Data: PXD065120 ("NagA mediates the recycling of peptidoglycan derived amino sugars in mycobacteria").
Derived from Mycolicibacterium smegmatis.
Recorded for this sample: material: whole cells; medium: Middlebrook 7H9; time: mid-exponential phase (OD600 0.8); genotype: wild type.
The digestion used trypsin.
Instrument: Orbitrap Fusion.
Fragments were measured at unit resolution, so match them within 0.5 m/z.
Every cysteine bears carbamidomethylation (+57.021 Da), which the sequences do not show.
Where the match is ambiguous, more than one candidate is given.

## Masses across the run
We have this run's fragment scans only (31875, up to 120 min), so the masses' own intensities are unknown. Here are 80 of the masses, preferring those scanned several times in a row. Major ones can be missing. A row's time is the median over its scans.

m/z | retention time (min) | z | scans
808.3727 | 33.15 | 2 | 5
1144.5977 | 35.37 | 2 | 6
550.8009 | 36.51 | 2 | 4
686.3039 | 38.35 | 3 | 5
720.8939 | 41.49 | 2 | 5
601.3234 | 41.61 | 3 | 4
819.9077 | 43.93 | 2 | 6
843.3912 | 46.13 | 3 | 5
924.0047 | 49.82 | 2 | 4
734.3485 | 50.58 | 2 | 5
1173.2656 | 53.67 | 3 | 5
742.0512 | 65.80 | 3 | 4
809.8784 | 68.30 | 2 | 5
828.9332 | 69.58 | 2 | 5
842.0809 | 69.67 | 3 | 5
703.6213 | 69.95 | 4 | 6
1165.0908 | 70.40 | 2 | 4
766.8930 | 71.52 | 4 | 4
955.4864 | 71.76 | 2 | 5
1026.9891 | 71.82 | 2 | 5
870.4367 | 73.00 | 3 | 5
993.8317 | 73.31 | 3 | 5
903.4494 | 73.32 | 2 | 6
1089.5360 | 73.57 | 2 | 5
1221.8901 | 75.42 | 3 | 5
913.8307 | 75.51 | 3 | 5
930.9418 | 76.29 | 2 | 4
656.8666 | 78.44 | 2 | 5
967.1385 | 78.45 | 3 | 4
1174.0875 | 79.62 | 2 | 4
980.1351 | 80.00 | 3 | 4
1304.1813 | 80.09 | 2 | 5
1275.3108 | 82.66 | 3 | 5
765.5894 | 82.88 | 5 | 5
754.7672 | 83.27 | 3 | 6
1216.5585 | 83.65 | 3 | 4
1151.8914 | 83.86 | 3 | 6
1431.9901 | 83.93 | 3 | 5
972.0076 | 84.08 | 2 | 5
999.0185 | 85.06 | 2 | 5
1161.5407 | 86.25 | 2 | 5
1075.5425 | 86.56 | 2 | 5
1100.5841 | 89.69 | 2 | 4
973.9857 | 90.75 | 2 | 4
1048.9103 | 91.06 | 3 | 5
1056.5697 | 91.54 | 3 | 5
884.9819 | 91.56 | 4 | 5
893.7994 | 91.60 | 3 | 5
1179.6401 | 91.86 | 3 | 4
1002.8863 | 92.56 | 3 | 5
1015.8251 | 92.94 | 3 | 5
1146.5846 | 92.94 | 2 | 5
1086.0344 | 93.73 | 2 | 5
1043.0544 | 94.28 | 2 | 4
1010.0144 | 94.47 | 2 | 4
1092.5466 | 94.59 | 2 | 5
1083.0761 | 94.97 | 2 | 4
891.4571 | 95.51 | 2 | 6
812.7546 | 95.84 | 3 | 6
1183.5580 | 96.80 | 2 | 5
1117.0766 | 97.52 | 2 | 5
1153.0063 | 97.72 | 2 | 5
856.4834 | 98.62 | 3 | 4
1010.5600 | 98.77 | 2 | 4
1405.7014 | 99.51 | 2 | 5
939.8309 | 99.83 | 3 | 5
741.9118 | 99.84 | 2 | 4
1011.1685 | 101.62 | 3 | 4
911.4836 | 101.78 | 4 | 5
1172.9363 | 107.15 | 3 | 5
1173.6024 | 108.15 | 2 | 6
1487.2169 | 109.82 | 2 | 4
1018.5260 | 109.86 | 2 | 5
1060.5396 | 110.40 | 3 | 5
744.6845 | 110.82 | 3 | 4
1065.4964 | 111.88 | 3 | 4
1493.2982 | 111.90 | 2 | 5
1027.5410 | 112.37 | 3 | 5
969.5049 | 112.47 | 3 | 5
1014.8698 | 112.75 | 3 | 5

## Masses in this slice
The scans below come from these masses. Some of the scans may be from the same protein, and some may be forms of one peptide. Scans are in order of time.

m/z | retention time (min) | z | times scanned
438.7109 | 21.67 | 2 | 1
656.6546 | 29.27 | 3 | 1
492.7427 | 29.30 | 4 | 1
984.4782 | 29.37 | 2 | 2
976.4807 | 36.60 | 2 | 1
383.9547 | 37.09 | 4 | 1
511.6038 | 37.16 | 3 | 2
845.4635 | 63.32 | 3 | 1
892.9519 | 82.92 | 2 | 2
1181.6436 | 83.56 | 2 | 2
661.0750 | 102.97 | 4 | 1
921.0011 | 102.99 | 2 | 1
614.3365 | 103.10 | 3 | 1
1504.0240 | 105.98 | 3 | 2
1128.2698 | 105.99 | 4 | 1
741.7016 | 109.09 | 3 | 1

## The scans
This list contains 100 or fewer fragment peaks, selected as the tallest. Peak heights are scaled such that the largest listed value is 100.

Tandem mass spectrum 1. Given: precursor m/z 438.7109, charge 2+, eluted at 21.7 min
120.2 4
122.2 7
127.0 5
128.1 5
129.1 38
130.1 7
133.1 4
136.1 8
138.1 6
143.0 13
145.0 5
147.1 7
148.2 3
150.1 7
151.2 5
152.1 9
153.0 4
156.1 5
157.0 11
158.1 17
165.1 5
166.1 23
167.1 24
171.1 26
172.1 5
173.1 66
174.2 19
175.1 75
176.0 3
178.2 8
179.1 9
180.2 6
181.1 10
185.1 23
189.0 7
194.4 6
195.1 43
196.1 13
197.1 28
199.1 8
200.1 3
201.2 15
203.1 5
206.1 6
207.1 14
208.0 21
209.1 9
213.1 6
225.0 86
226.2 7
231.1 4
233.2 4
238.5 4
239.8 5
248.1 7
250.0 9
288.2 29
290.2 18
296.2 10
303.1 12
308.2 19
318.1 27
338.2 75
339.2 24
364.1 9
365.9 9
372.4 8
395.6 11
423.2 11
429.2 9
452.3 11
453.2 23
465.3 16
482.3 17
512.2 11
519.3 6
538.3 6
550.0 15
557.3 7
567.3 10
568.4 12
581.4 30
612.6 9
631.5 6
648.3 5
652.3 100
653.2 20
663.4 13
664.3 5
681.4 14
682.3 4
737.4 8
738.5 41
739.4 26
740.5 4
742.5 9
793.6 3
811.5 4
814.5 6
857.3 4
Best hit: SHAVFCR
Confidence in the match: strong
Source protein: Acyl-acyl-carrier protein desaturase DesA2 (desA2, I7GF12)
Peak identities: y1 +R 175.1, y3 +FC 482.3, y4 +V 581.4, y5 +A 652.3, b2 +SH 225.0, b3 +A 296.2, y1-18 157.0, b2-18 207.1, a2 197.1, Imm-F 120.2, y5 isotope 653.2

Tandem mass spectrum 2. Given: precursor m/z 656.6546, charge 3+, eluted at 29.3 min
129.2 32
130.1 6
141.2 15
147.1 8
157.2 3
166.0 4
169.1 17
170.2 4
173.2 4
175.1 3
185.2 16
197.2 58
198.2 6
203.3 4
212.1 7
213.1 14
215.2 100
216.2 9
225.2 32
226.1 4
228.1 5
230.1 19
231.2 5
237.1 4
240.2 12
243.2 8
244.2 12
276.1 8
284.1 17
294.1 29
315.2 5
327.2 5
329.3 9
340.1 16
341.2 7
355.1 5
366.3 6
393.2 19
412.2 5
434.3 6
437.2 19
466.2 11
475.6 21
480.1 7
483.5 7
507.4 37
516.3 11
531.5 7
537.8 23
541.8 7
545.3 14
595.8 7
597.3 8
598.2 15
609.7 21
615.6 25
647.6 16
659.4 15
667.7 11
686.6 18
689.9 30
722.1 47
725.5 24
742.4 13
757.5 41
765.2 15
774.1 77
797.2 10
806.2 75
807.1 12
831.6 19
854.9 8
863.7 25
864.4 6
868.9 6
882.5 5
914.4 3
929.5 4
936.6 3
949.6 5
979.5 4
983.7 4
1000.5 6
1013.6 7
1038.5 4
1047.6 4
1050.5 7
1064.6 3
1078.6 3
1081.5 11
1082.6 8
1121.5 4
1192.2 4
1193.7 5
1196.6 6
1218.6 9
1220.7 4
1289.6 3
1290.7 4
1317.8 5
Best hit: EIDPAANEDVRVEHVM(ox)K
Confidence in the match: very strong
Source protein: Acyl-acyl-carrier protein desaturase DesA2 (desA2, I7GF12)
Peak identities: y1 +K 147.1, y2 +M(ox) 294.1, y3 +V 393.2, y3^2+ 197.2, y5 +EH 659.4, y7 +RV 914.4, y8 +V 1013.6, y8^2+ 507.4, y11^2+ +NED 686.6, y12^2+ +A 722.1, y13^2+ +A 757.5, y14^2+ +P 806.2, y14^3+ 537.8, y15^2+ +D 863.7, b2 +EI 243.2, b6 597.3, y1-18 129.2, y2-18 276.1, b2-18 225.2, b3-18 340.1, b4-18 437.2, a2 215.2

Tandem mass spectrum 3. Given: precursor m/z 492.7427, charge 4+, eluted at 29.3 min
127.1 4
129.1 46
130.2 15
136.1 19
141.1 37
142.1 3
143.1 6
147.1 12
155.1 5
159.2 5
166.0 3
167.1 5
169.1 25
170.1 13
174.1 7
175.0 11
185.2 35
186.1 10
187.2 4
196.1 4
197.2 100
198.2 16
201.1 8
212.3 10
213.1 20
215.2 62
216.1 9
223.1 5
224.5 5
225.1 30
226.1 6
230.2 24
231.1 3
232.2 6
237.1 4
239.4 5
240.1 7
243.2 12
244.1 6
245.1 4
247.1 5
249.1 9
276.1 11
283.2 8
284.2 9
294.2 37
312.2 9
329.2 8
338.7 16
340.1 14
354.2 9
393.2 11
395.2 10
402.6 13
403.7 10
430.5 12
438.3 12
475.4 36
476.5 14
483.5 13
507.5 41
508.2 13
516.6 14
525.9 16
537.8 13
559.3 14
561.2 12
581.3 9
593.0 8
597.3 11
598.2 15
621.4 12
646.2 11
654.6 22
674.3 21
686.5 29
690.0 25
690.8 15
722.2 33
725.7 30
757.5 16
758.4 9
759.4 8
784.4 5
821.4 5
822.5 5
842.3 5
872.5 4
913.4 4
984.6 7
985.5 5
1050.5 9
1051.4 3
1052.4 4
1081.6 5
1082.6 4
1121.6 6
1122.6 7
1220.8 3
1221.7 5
Same neutral mass as scan 2, in a different charge state and at about the same time. Shared peaks include scan 2's y2, y3, y3^2+, y8^2+, y11^2+, y12^2+, y13^2+ and y14^3+.
Best hit: EIDPAANEDVRVEHVM(ox)K
Confidence in the match: very strong
Source protein: Acyl-acyl-carrier protein desaturase DesA2 (desA2, I7GF12)
Peak identities: y1 +K 147.1, y2 +M(ox) 294.2, y3 +V 393.2, y3^2+ 197.2, y8^2+ 507.5, y8^3+ 338.7, y11^2+ +NED 686.5, y12^2+ +A 722.2, y13^2+ +A 757.5, y14^3+ +P 537.8, b2 +EI 243.2, b6 597.3, y1-18 129.1, y2-18 276.1, b2-18 225.1, b3-18 340.1, b5-18 508.2, a2 215.2

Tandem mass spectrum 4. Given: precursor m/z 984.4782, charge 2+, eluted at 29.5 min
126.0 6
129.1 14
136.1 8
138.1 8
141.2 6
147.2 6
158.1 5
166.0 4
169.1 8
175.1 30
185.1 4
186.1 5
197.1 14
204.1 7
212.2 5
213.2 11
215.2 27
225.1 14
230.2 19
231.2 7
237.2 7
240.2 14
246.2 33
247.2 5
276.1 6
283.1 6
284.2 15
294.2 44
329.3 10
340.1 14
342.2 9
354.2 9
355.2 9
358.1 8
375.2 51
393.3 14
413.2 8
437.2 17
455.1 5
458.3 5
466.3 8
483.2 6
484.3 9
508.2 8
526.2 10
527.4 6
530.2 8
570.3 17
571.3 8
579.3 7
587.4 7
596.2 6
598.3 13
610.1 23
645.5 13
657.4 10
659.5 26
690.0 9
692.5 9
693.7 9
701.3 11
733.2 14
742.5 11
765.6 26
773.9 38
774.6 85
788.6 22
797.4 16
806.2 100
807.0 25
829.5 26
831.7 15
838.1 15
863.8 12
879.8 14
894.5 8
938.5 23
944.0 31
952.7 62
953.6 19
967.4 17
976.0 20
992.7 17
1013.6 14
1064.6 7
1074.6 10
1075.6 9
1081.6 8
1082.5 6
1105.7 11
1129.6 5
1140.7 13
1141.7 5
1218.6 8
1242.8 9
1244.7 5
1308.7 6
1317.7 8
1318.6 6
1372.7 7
The same neutral mass as scan 2, in a different charge state and at about the same time. Recurring here: that scan's y1, y2, y3, y5, y8 and y14^2+.
Best hit: EIDPAANEDVRVEHVM(ox)K
Confidence in the match: very strong
Source protein: Acyl-acyl-carrier protein desaturase DesA2 (desA2, I7GF12)
Peak identities: y1 +K 147.2, y2 +M(ox) 294.2, y3 +V 393.3, y4 +H 530.2, y5 +E 659.5, y8 +VRV 1013.6, y14^2+ 806.2, b3 +EID 358.1, b4 +P 455.1, b5 +A 526.2, b14^2+ 788.6, b15^2+ +V 838.1, y1-18 129.1, y2-18 276.1, y3-18 375.2, b2-18 225.1, b3-18 340.1, b4-18 437.2, b5-18 508.2, b6-18 579.3, a2 215.2

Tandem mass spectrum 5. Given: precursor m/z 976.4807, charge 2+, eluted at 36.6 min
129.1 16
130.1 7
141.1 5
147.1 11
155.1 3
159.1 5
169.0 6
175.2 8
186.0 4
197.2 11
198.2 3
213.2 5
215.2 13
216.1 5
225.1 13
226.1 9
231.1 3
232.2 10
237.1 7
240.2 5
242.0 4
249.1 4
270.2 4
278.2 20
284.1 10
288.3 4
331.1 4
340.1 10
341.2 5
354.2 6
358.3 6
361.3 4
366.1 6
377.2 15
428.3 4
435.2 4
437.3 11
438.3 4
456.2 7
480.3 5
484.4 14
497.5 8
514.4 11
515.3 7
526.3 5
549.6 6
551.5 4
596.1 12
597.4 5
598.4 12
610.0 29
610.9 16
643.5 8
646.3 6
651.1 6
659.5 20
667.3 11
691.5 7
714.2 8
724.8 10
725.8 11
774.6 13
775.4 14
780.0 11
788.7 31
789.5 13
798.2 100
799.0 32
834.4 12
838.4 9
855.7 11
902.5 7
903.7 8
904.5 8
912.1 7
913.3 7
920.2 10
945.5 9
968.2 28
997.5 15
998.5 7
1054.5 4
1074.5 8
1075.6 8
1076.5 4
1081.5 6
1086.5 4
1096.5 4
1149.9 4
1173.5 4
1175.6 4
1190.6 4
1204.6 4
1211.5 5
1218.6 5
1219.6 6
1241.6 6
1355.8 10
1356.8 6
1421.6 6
Compared with scan 3, the neutral mass is about 15.99 Da lighter. Shared peaks include scan 3's b6 and y1. Moved by the same mass, divided by the ion's charge: scan 3's y2 to 278.2, y3 to 377.2, y12^2+ to 714.2.
Best hit: EIDPAANEDVRVEHVMK
Confidence in the match: very strong
Source protein: Acyl-acyl-carrier protein desaturase DesA2 (desA2, I7GF12)
Peak identities: y1 +K 147.1, y2 +M 278.2, y3 +V 377.2, y4 +H 514.4, y8 997.5, y10 +ED 1241.6, y11 +N 1355.8, y12^2+ +A 714.2, y14^2+ +PA 798.2, y15^2+ +D 855.7, y16^2+ +I 912.1, b3 +EID 358.3, b5 +PA 526.3, b6 +A 597.4, b10 1054.5, b14^2+ 788.7, y1-18 129.1, b2-18 225.1, b3-18 340.1, b4-18 437.3, b13-17 1421.6, a2 215.2, b4-18 isotope 438.3, y8 isotope 998.5, y11 isotope 1356.8

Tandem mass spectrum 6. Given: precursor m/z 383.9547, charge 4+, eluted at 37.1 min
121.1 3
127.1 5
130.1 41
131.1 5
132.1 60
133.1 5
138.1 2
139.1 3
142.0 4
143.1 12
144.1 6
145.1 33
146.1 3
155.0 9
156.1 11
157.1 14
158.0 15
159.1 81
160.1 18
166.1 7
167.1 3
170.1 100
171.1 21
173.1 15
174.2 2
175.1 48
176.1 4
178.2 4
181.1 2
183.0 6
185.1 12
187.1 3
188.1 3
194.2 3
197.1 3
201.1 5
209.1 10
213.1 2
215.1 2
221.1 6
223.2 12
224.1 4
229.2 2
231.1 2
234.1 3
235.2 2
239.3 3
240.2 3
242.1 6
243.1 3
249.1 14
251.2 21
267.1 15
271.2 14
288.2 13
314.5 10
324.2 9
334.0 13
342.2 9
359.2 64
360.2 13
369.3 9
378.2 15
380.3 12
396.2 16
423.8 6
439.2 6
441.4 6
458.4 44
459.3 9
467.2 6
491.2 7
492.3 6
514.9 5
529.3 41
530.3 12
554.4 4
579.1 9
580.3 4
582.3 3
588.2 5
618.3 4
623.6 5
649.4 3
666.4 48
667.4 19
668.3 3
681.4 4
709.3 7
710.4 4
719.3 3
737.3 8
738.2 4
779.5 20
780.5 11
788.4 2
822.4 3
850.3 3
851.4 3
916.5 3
Best hit: WTAEEHLHAVALR
Confidence in the match: very strong
Source protein: Acyl-acyl-carrier protein desaturase DesA2 (desA2, I7GF12)
Peak identities: y1 +R 175.1, y2 +L 288.2, y4 +VA 458.4, y5 +A 529.3, y6 +H 666.4, y6^2+ 334.0, y6^3+ 223.2, y7 +L 779.5, y8 +H 916.5, y1-18 157.1, y2-17 271.2, y3-17 342.2, b3 or y3 359.2, Imm-W 159.1, y4 isotope 459.3, y5 isotope 530.3, y6 isotope 667.4, y7 isotope 780.5

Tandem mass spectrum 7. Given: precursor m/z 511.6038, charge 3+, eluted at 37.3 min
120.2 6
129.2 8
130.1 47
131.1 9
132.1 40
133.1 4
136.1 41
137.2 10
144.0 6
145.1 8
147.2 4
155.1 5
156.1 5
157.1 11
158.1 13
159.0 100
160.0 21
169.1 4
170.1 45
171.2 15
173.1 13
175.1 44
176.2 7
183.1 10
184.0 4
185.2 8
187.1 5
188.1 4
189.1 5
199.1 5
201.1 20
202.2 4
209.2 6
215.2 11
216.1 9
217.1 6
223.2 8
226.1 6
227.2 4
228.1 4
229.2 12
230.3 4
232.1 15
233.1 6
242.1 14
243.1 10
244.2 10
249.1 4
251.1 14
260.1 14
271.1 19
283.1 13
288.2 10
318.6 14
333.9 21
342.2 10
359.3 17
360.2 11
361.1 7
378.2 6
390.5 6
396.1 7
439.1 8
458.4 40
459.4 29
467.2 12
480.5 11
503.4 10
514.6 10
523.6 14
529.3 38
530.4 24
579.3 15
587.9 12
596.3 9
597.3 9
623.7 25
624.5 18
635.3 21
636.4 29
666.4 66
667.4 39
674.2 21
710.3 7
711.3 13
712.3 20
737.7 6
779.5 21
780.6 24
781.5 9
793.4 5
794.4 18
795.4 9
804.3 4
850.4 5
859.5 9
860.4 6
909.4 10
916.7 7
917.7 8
Same neutral mass as scan 6, in a different charge state and at about the same time. Recurring here: that scan's y1, y4, y5, y6, y6^2+, y7 and y8.
Best hit: WTAEEHLHAVALR
Confidence in the match: very strong
Source protein: Acyl-acyl-carrier protein desaturase DesA2 (desA2, I7GF12)
Peak identities: y1 +R 175.1, y3 +AL 359.3, y4 +V 458.4, y5 +A 529.3, y6 +H 666.4, y6^2+ 333.9, y7 +L 779.5, y7^2+ 390.5, y8 +H 916.7, y9^2+ +E 523.6, y12^2+ +TAE 674.2, y1-18 157.1, y1-17 158.1, a2 260.1, y2-17 or b2-17 271.1, y2 or b2 288.2, y3-17 or b3-17 342.2, b10^2+ or y10^2+ 587.9, Imm-W 159.0

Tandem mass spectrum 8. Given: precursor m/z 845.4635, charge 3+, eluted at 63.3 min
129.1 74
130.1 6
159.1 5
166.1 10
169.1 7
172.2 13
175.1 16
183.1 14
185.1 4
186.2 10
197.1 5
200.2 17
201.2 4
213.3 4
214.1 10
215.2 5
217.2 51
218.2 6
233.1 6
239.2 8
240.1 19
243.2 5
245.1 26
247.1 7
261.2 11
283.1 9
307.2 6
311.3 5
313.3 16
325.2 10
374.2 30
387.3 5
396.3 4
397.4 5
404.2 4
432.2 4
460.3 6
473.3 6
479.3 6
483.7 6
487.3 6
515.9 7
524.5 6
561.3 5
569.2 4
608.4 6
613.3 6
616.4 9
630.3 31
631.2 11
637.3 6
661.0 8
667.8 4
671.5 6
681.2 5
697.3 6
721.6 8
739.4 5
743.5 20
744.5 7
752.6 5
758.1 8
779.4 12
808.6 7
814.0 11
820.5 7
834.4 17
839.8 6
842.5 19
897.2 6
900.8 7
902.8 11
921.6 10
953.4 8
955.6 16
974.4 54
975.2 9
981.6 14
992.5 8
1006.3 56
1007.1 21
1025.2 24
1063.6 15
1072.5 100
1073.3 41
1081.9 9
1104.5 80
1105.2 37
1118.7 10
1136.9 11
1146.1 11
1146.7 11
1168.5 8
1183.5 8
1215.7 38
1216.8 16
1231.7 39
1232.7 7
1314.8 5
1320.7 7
Best hit: AQKPVPNALTLELEPVVAGEM(ox)RR
Confidence in the match: very strong
Source protein: Acyl-acyl-carrier protein desaturase DesA2 (desA2, I7GF12)
Peak identities: y1 +R 175.1, y2^2+ +R 166.1, y7 834.4, y13^2+ 758.1, y14^2+ +T 808.6, y18^2+ 1006.3, y20^2+ +PV 1104.5, y21^3+ +K 779.4, b2 +AQ 200.2, y2-18 313.3, b2-17 183.1, b19-18^2+ 955.6, a2 172.2

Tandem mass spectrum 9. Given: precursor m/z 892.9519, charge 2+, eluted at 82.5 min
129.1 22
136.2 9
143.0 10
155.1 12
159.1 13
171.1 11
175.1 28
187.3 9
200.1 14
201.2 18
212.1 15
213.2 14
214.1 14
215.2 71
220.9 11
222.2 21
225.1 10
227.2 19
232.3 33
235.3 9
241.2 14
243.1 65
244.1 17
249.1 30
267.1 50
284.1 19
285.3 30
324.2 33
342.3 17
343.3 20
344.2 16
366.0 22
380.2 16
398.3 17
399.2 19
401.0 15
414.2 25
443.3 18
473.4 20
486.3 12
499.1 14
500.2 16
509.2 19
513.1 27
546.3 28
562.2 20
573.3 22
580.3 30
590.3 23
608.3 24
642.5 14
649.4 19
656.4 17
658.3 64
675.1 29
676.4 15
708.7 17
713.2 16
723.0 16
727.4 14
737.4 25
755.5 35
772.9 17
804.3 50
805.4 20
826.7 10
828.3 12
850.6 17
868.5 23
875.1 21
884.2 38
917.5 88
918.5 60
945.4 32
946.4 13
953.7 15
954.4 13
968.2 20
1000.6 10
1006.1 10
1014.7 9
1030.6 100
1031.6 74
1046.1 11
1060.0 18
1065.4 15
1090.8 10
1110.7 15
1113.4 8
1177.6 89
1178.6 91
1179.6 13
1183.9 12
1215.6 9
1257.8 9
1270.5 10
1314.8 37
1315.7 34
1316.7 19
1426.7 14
Best hit: ELVEHFILEEQWGR
Confidence in the match: very strong
Source protein: Acyl-acyl-carrier protein desaturase DesA2 (desA2, I7GF12)
Peak identities: y1 +R 175.1, y2 +G 232.3, y4 +QW 546.3, y6 +EE 804.3, y7 +L 917.5, y8 +I 1030.6, y9 +F 1177.6, y10 +H 1314.8, b2 +EL 243.1, b3 +V 342.3, b5 +EH 608.3, b6 +F 755.5, b7 +I 868.5, b9 +LE 1110.7, y2-18 214.1, y11-17 1426.7, b2-18 225.1, b3-18 324.2, b5-18 590.3, b6-18 737.4, a2 215.2, a4 443.3, a6 727.4, a5 or y9-18^2+ 580.3, y10^2+ or y5-17 658.3, p-18^2+ 884.2, Imm-W 159.1, y6 isotope 805.4, y7 isotope 918.5, y8 isotope 1031.6, y10 isotope 1315.7

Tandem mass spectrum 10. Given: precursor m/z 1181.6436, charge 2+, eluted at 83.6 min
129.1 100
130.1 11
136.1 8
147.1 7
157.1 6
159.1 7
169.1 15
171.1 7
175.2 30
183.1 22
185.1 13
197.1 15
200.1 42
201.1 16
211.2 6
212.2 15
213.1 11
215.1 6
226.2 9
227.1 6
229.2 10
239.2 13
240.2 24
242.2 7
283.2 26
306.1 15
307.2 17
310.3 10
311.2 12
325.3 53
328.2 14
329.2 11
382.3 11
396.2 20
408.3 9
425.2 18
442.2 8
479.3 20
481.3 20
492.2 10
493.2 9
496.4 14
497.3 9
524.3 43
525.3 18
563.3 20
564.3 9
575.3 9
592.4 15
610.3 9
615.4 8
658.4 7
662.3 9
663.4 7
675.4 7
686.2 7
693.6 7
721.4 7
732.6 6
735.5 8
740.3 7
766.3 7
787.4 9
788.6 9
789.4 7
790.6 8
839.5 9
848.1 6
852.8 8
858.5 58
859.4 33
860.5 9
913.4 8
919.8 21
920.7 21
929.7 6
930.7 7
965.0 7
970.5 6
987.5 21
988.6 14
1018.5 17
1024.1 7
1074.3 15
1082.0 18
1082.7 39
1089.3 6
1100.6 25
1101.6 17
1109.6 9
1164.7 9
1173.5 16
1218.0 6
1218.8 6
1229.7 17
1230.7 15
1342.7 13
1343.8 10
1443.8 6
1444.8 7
Compared with scan 8, the neutral mass is about 172.10 Da lighter. Recurring here: scan 8's b2 and y1. Moved by the same mass: that scan's y7 to 662.3 (y6 here).
Best hit: AQKPVPNALTLELEPVVAGEMR
Confidence in the match: very strong
Source protein: Acyl-acyl-carrier protein desaturase DesA2 (desA2, I7GF12)
Peak identities: y1 +R 175.2, y2 +M 306.1, y4 +GE 492.2, y5 +A 563.3, y6 +V 662.3, y8 +PV 858.5, y9 +E 987.5, y10 +L 1100.6, y11 +E 1229.7, y11^2+ 615.4, y12 +L 1342.7, y13 +T 1443.8, b2 +AQ 200.1, b3 +K 328.2, b4 +P 425.2, b5 +V 524.3, b7 +PN 735.5, y1-18 157.1, y9-17 970.5, b2-17 183.1, b3-18 310.3, b3-17 311.2, b4-17 408.3, a5 496.4, b5 isotope 525.3, y5 isotope 564.3, y8 isotope 859.4, y9 isotope 988.6, y10 isotope 1101.6, y11 isotope 1230.7, y12 isotope 1343.8

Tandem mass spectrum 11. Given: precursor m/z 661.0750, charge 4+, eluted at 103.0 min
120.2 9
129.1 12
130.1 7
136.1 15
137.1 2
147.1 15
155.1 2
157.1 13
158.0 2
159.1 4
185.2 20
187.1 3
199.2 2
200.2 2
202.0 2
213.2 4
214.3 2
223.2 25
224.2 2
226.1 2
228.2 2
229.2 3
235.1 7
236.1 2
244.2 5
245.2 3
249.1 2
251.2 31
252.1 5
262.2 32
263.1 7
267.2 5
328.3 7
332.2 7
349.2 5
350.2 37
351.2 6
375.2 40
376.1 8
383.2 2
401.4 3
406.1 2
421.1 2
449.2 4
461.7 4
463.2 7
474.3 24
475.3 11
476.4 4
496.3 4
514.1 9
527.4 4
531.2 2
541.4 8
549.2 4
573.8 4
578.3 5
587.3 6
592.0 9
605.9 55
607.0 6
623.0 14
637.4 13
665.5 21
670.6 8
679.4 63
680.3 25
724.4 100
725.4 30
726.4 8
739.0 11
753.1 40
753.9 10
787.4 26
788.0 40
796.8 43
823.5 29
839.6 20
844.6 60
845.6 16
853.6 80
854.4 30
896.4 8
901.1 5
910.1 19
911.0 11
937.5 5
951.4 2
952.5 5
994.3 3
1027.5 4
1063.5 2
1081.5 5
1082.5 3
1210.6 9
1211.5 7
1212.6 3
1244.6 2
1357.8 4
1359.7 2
Best hit: IATDEERHEEFFSNLVSYVLDK
Confidence in the match: very strong
Source protein: Acyl-acyl-carrier protein desaturase DesA2 (desA2, I7GF12)
Peak identities: y1 +K 147.1, y2 +D 262.2, y3 +L 375.2, y4 +V 474.3, y5 +Y 637.4, y6 +S 724.4, y7 +V 823.5, b2 +IA 185.2, b4 +TD 401.4, b8 952.5, b9 +E 1081.5, b9^2+ 541.4, b10 +E 1210.6, b10^2+ 605.9, b11 +F 1357.8, b11^2+ 679.4, b12^2+ +F 753.1, b13^2+ +S 796.8, b14^2+ +N 853.6, b15^2+ +L 910.1, y1-18 129.1, y2-18 244.2, b4-18 383.2, b11-18^2+ 670.6, b14-18^2+ 844.6, b13-18^2+ or a7 787.4, Imm-F 120.2, Imm-Y 136.1, y3 isotope 376.1, y6 isotope 725.4, b9 isotope 1082.5, b10 isotope 1211.5

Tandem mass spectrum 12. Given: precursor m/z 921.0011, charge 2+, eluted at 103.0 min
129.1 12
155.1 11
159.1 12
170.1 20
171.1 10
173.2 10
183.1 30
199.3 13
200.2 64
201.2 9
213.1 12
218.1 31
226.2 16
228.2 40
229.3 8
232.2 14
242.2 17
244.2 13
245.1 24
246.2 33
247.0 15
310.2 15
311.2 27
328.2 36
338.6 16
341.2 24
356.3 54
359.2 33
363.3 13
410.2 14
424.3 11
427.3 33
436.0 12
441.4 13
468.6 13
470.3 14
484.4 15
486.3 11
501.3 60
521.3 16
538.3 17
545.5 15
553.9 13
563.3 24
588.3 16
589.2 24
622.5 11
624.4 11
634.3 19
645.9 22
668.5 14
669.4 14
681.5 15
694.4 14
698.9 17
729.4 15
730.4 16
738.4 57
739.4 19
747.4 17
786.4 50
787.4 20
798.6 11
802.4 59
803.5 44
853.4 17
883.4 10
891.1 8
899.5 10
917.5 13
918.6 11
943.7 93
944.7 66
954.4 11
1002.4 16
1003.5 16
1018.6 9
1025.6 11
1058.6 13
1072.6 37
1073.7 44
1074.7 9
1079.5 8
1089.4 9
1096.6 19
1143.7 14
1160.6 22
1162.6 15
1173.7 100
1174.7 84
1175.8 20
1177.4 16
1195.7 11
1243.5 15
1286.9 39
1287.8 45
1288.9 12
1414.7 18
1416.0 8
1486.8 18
Best hit: NLQAQITEPVLASLMGR
Confidence in the match: very strong
Source protein: Acyl-acyl-carrier protein desaturase DesA2 (desA2, I7GF12)
Peak identities: y2 +GR 232.2, y3 +M 363.3, y5 +SL 563.3, y6 +A 634.3, y7 +L 747.4, y9 +PV 943.7, y10 +E 1072.6, y11 +T 1173.7, y12 +I 1286.9, y13 +Q 1414.7, b2 +NL 228.2, b3 +Q 356.3, b4 +A 427.3, b6 +QI 668.5, b4-17 410.2, b5-17 538.3, a2 200.2, a3 328.2, y9 isotope 944.7, y11 isotope 1174.7

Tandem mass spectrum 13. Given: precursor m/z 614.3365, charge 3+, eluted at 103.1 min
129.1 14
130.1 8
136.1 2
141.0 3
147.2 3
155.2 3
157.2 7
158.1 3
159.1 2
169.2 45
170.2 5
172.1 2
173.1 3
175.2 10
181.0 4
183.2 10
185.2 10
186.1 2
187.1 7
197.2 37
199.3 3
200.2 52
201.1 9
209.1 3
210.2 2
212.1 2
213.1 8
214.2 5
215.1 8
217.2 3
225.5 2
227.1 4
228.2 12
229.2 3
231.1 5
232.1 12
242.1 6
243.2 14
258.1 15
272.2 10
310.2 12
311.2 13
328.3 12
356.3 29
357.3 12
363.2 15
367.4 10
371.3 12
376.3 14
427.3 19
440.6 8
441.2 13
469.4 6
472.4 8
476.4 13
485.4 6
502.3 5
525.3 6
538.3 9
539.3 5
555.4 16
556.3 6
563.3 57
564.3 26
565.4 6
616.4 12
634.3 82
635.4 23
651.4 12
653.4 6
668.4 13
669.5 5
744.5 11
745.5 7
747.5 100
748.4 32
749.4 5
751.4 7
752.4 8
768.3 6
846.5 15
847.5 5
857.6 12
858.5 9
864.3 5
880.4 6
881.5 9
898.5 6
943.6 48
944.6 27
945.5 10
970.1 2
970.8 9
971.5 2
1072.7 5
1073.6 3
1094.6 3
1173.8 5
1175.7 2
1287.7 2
The same neutral mass as scan 12, at another charge and at about the same time. The peaks in common include that scan's y2, y3, y5, y6, y7, y9, y10 and y11.
Best hit: NLQAQITEPVLASLMGR
Confidence in the match: very strong
Source protein: Acyl-acyl-carrier protein desaturase DesA2 (desA2, I7GF12)
Peak identities: y1 +R 175.2, y2 +G 232.1, y3 +M 363.2, y4 +L 476.4, y5 +S 563.3, y6 +A 634.3, y7 +L 747.5, y8 +V 846.5, y9 +P 943.6, y9^2+ 472.4, y10 +E 1072.7, y11 +T 1173.8, b2 +NL 228.2, b3 +Q 356.3, b4 +A 427.3, b5 +Q 555.4, b6 +I 668.4, b8 +TE 898.5, b10 +PV 1094.6, y1-18 157.2, y2-17 215.1, y6-18 616.4, b5-17 538.3, b6-17 651.4, b7-17 752.4, b8-17 881.5, a2 200.2, a3 328.3, b5 isotope 556.3, y5 isotope 564.3, y6 isotope 635.4, b6 isotope 669.5, y7 isotope 748.4, y8 isotope 847.5, y9 isotope 944.6, y10 isotope 1073.6

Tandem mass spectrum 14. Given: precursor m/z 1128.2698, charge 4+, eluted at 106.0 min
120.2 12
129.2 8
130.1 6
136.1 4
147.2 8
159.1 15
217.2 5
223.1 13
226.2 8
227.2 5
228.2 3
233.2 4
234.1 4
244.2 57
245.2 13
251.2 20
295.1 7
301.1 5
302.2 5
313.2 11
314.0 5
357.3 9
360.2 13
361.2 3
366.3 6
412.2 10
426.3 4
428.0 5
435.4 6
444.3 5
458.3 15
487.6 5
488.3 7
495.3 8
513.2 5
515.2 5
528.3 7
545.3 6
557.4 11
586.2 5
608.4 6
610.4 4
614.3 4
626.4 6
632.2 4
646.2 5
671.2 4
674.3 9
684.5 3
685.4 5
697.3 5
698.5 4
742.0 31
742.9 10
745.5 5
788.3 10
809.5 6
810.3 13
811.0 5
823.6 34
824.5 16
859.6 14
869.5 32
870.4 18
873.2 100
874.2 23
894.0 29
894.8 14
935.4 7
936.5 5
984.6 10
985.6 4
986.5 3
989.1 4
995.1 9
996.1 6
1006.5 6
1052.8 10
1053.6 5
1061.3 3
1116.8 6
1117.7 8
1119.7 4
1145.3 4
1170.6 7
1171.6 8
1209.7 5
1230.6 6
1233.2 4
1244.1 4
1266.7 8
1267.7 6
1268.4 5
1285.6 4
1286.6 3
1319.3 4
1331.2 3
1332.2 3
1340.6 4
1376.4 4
Best hit: HLDSEDLWYAHDYVPFDQGENFAFLGGTDWDPSQVTLPK
Confidence in the match: very strong
Source protein: Acyl-acyl-carrier protein desaturase DesA2 (desA2, I7GF12)
Peak identities: y1 +K 147.2, y2 +P 244.2, y3 +L 357.3, y4 +T 458.3, y5 +V 557.4, y6 +Q 685.4, y8 +PS 869.5, y9 +D 984.6, y10 +W 1170.6, y11 +D 1285.6, b2 +HL 251.2, b3 +D 366.3, b6 +SED 697.3, b7 +L 810.3, b10 +WYA 1230.6, b12^2+ +HD 742.0, b13^2+ +Y 823.6, b14^2+ +V 873.2, b16^2+ +PF 995.1, b17^2+ +D 1052.8, b20^2+ +QGE 1209.7, b21^2+ +N 1266.7, b22^3+ +F 894.0, y1-18 129.2, y2-18 226.2, b2-18 233.2, a2 223.1, Imm-F 120.2, Imm-Y 136.1, Imm-W 159.1, y8 isotope 870.4, y9 isotope 985.6, y11 isotope 1286.6

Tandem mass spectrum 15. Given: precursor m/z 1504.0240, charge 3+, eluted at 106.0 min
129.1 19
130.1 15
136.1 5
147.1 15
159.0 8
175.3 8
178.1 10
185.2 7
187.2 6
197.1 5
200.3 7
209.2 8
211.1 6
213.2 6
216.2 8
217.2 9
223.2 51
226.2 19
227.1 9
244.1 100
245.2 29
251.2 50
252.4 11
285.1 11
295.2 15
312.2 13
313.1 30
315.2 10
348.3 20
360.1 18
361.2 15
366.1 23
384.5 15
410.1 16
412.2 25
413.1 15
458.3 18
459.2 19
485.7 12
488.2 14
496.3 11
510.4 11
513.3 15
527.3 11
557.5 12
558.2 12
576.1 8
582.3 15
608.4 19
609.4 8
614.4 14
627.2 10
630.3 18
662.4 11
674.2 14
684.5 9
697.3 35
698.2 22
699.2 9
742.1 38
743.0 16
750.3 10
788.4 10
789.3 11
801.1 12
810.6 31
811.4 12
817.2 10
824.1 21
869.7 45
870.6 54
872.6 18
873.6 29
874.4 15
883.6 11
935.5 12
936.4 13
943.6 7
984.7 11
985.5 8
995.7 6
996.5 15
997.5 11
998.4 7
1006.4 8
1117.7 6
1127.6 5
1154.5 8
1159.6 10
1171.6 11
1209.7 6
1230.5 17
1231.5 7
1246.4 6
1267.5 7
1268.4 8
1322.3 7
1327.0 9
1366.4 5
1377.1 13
The same neutral mass as scan 14, in a different charge state and at about the same time. The peaks in common include that scan's b12^2+, b20^2+, y1, y2, y4, y5, y8 and y9.
Best hit: HLDSEDLWYAHDYVPFDQGENFAFLGGTDWDPSQVTLPK
Confidence in the match: very strong
Source protein: Acyl-acyl-carrier protein desaturase DesA2 (desA2, I7GF12)
Peak identities: y1 +K 147.1, y2 +P 244.1, y4 +TL 458.3, y5 +V 557.5, y8 +PSQ 869.7, y9 +D 984.7, b2 +HL 251.2, b3 +D 366.1, b5 +SE 582.3, b6 +D 697.3, b7 +L 810.6, b8 +W 996.5, b9 +Y 1159.6, b10 +A 1230.5, b11^2+ +H 684.5, b12^2+ +D 742.1, b20^2+ 1209.7, y1-18 129.1, y2-18 226.2, y11-18 1267.5, b3-18 348.3, a2 223.2, Imm-Y 136.1, Imm-W 159.0, b8 isotope 997.5, b10 isotope 1231.5

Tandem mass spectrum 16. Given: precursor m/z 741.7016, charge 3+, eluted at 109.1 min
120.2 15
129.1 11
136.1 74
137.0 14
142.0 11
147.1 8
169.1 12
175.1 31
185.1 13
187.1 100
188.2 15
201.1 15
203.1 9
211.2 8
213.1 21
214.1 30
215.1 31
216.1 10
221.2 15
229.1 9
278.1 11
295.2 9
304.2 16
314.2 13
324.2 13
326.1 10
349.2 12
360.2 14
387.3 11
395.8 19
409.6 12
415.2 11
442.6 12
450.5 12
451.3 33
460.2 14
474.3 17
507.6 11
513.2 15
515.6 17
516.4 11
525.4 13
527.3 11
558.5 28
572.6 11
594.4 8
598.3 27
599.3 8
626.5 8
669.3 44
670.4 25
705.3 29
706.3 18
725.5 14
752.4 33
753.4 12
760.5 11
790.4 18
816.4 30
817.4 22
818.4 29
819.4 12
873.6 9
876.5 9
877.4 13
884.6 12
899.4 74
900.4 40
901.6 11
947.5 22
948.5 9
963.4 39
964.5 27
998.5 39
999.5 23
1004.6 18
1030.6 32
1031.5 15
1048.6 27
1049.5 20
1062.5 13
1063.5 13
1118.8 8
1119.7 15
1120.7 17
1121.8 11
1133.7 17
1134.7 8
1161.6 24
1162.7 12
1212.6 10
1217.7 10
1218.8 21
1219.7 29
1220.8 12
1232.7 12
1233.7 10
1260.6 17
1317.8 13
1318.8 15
Best hit: ADRFSQIETLVFM(ox)AFFER
Confidence in the match: very strong
Source protein: Acyl-acyl-carrier protein desaturase DesA2 (desA2, I7GF12)
Peak identities: y1 +R 175.1, y2 +E 304.2, y3 +F 451.3, y4 +F 598.3, y5 +A 669.3, y6 +M(ox) 816.4, y7 +F 963.4, y8 +V 1062.5, b2 +AD 187.1, b6 705.3, b7 +I 818.4, b8 +E 947.5, b8^2+ 474.3, b9 +T 1048.6, b10 +L 1161.6, b11 +V 1260.6, b2-18 169.1, b3-17 326.1, a7 790.4, Imm-F 120.2, y4 isotope 599.3, y5 isotope 670.4, b7 isotope 819.4, b8 isotope 948.5, y7 isotope 964.5, b9 isotope 1049.5, b10 isotope 1162.7

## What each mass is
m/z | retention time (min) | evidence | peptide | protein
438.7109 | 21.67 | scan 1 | SHAVFCR | desA2
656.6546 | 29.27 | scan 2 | EIDPAANEDVRVEHVM(ox)K | desA2
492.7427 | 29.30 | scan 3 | EIDPAANEDVRVEHVM(ox)K | desA2
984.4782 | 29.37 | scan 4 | EIDPAANEDVRVEHVM(ox)K | desA2
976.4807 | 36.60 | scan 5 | EIDPAANEDVRVEHVMK | desA2
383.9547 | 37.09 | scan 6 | WTAEEHLHAVALR | desA2
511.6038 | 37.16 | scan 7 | WTAEEHLHAVALR | desA2
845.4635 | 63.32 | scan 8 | AQKPVPNALTLELEPVVAGEM(ox)RR | desA2
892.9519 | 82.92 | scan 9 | ELVEHFILEEQWGR | desA2
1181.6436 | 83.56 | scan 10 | AQKPVPNALTLELEPVVAGEMR | desA2
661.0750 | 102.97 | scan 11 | IATDEERHEEFFSNLVSYVLDK | desA2
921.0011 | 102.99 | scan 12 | NLQAQITEPVLASLMGR | desA2
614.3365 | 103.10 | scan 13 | NLQAQITEPVLASLMGR | desA2
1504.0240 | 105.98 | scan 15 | HLDSEDLWYAHDYVPFDQGENFAFLGGTDWDPSQVTLPK | desA2
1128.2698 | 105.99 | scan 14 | HLDSEDLWYAHDYVPFDQGENFAFLGGTDWDPSQVTLPK | desA2
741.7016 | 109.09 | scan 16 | ADRFSQIETLVFM(ox)AFFER | desA2

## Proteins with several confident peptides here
- Scans 1, 2, 3, 4, 5, 6, 7, 8, 9, 10, 11, 12, 13, 14, 15 and 16: 10 peptides of Acyl-acyl-carrier protein desaturase DesA2 (desA2, I7GF12). These scans cover residues 2-63, 85-98, 103-115, 123-139 and 143-206 of its 275 residues.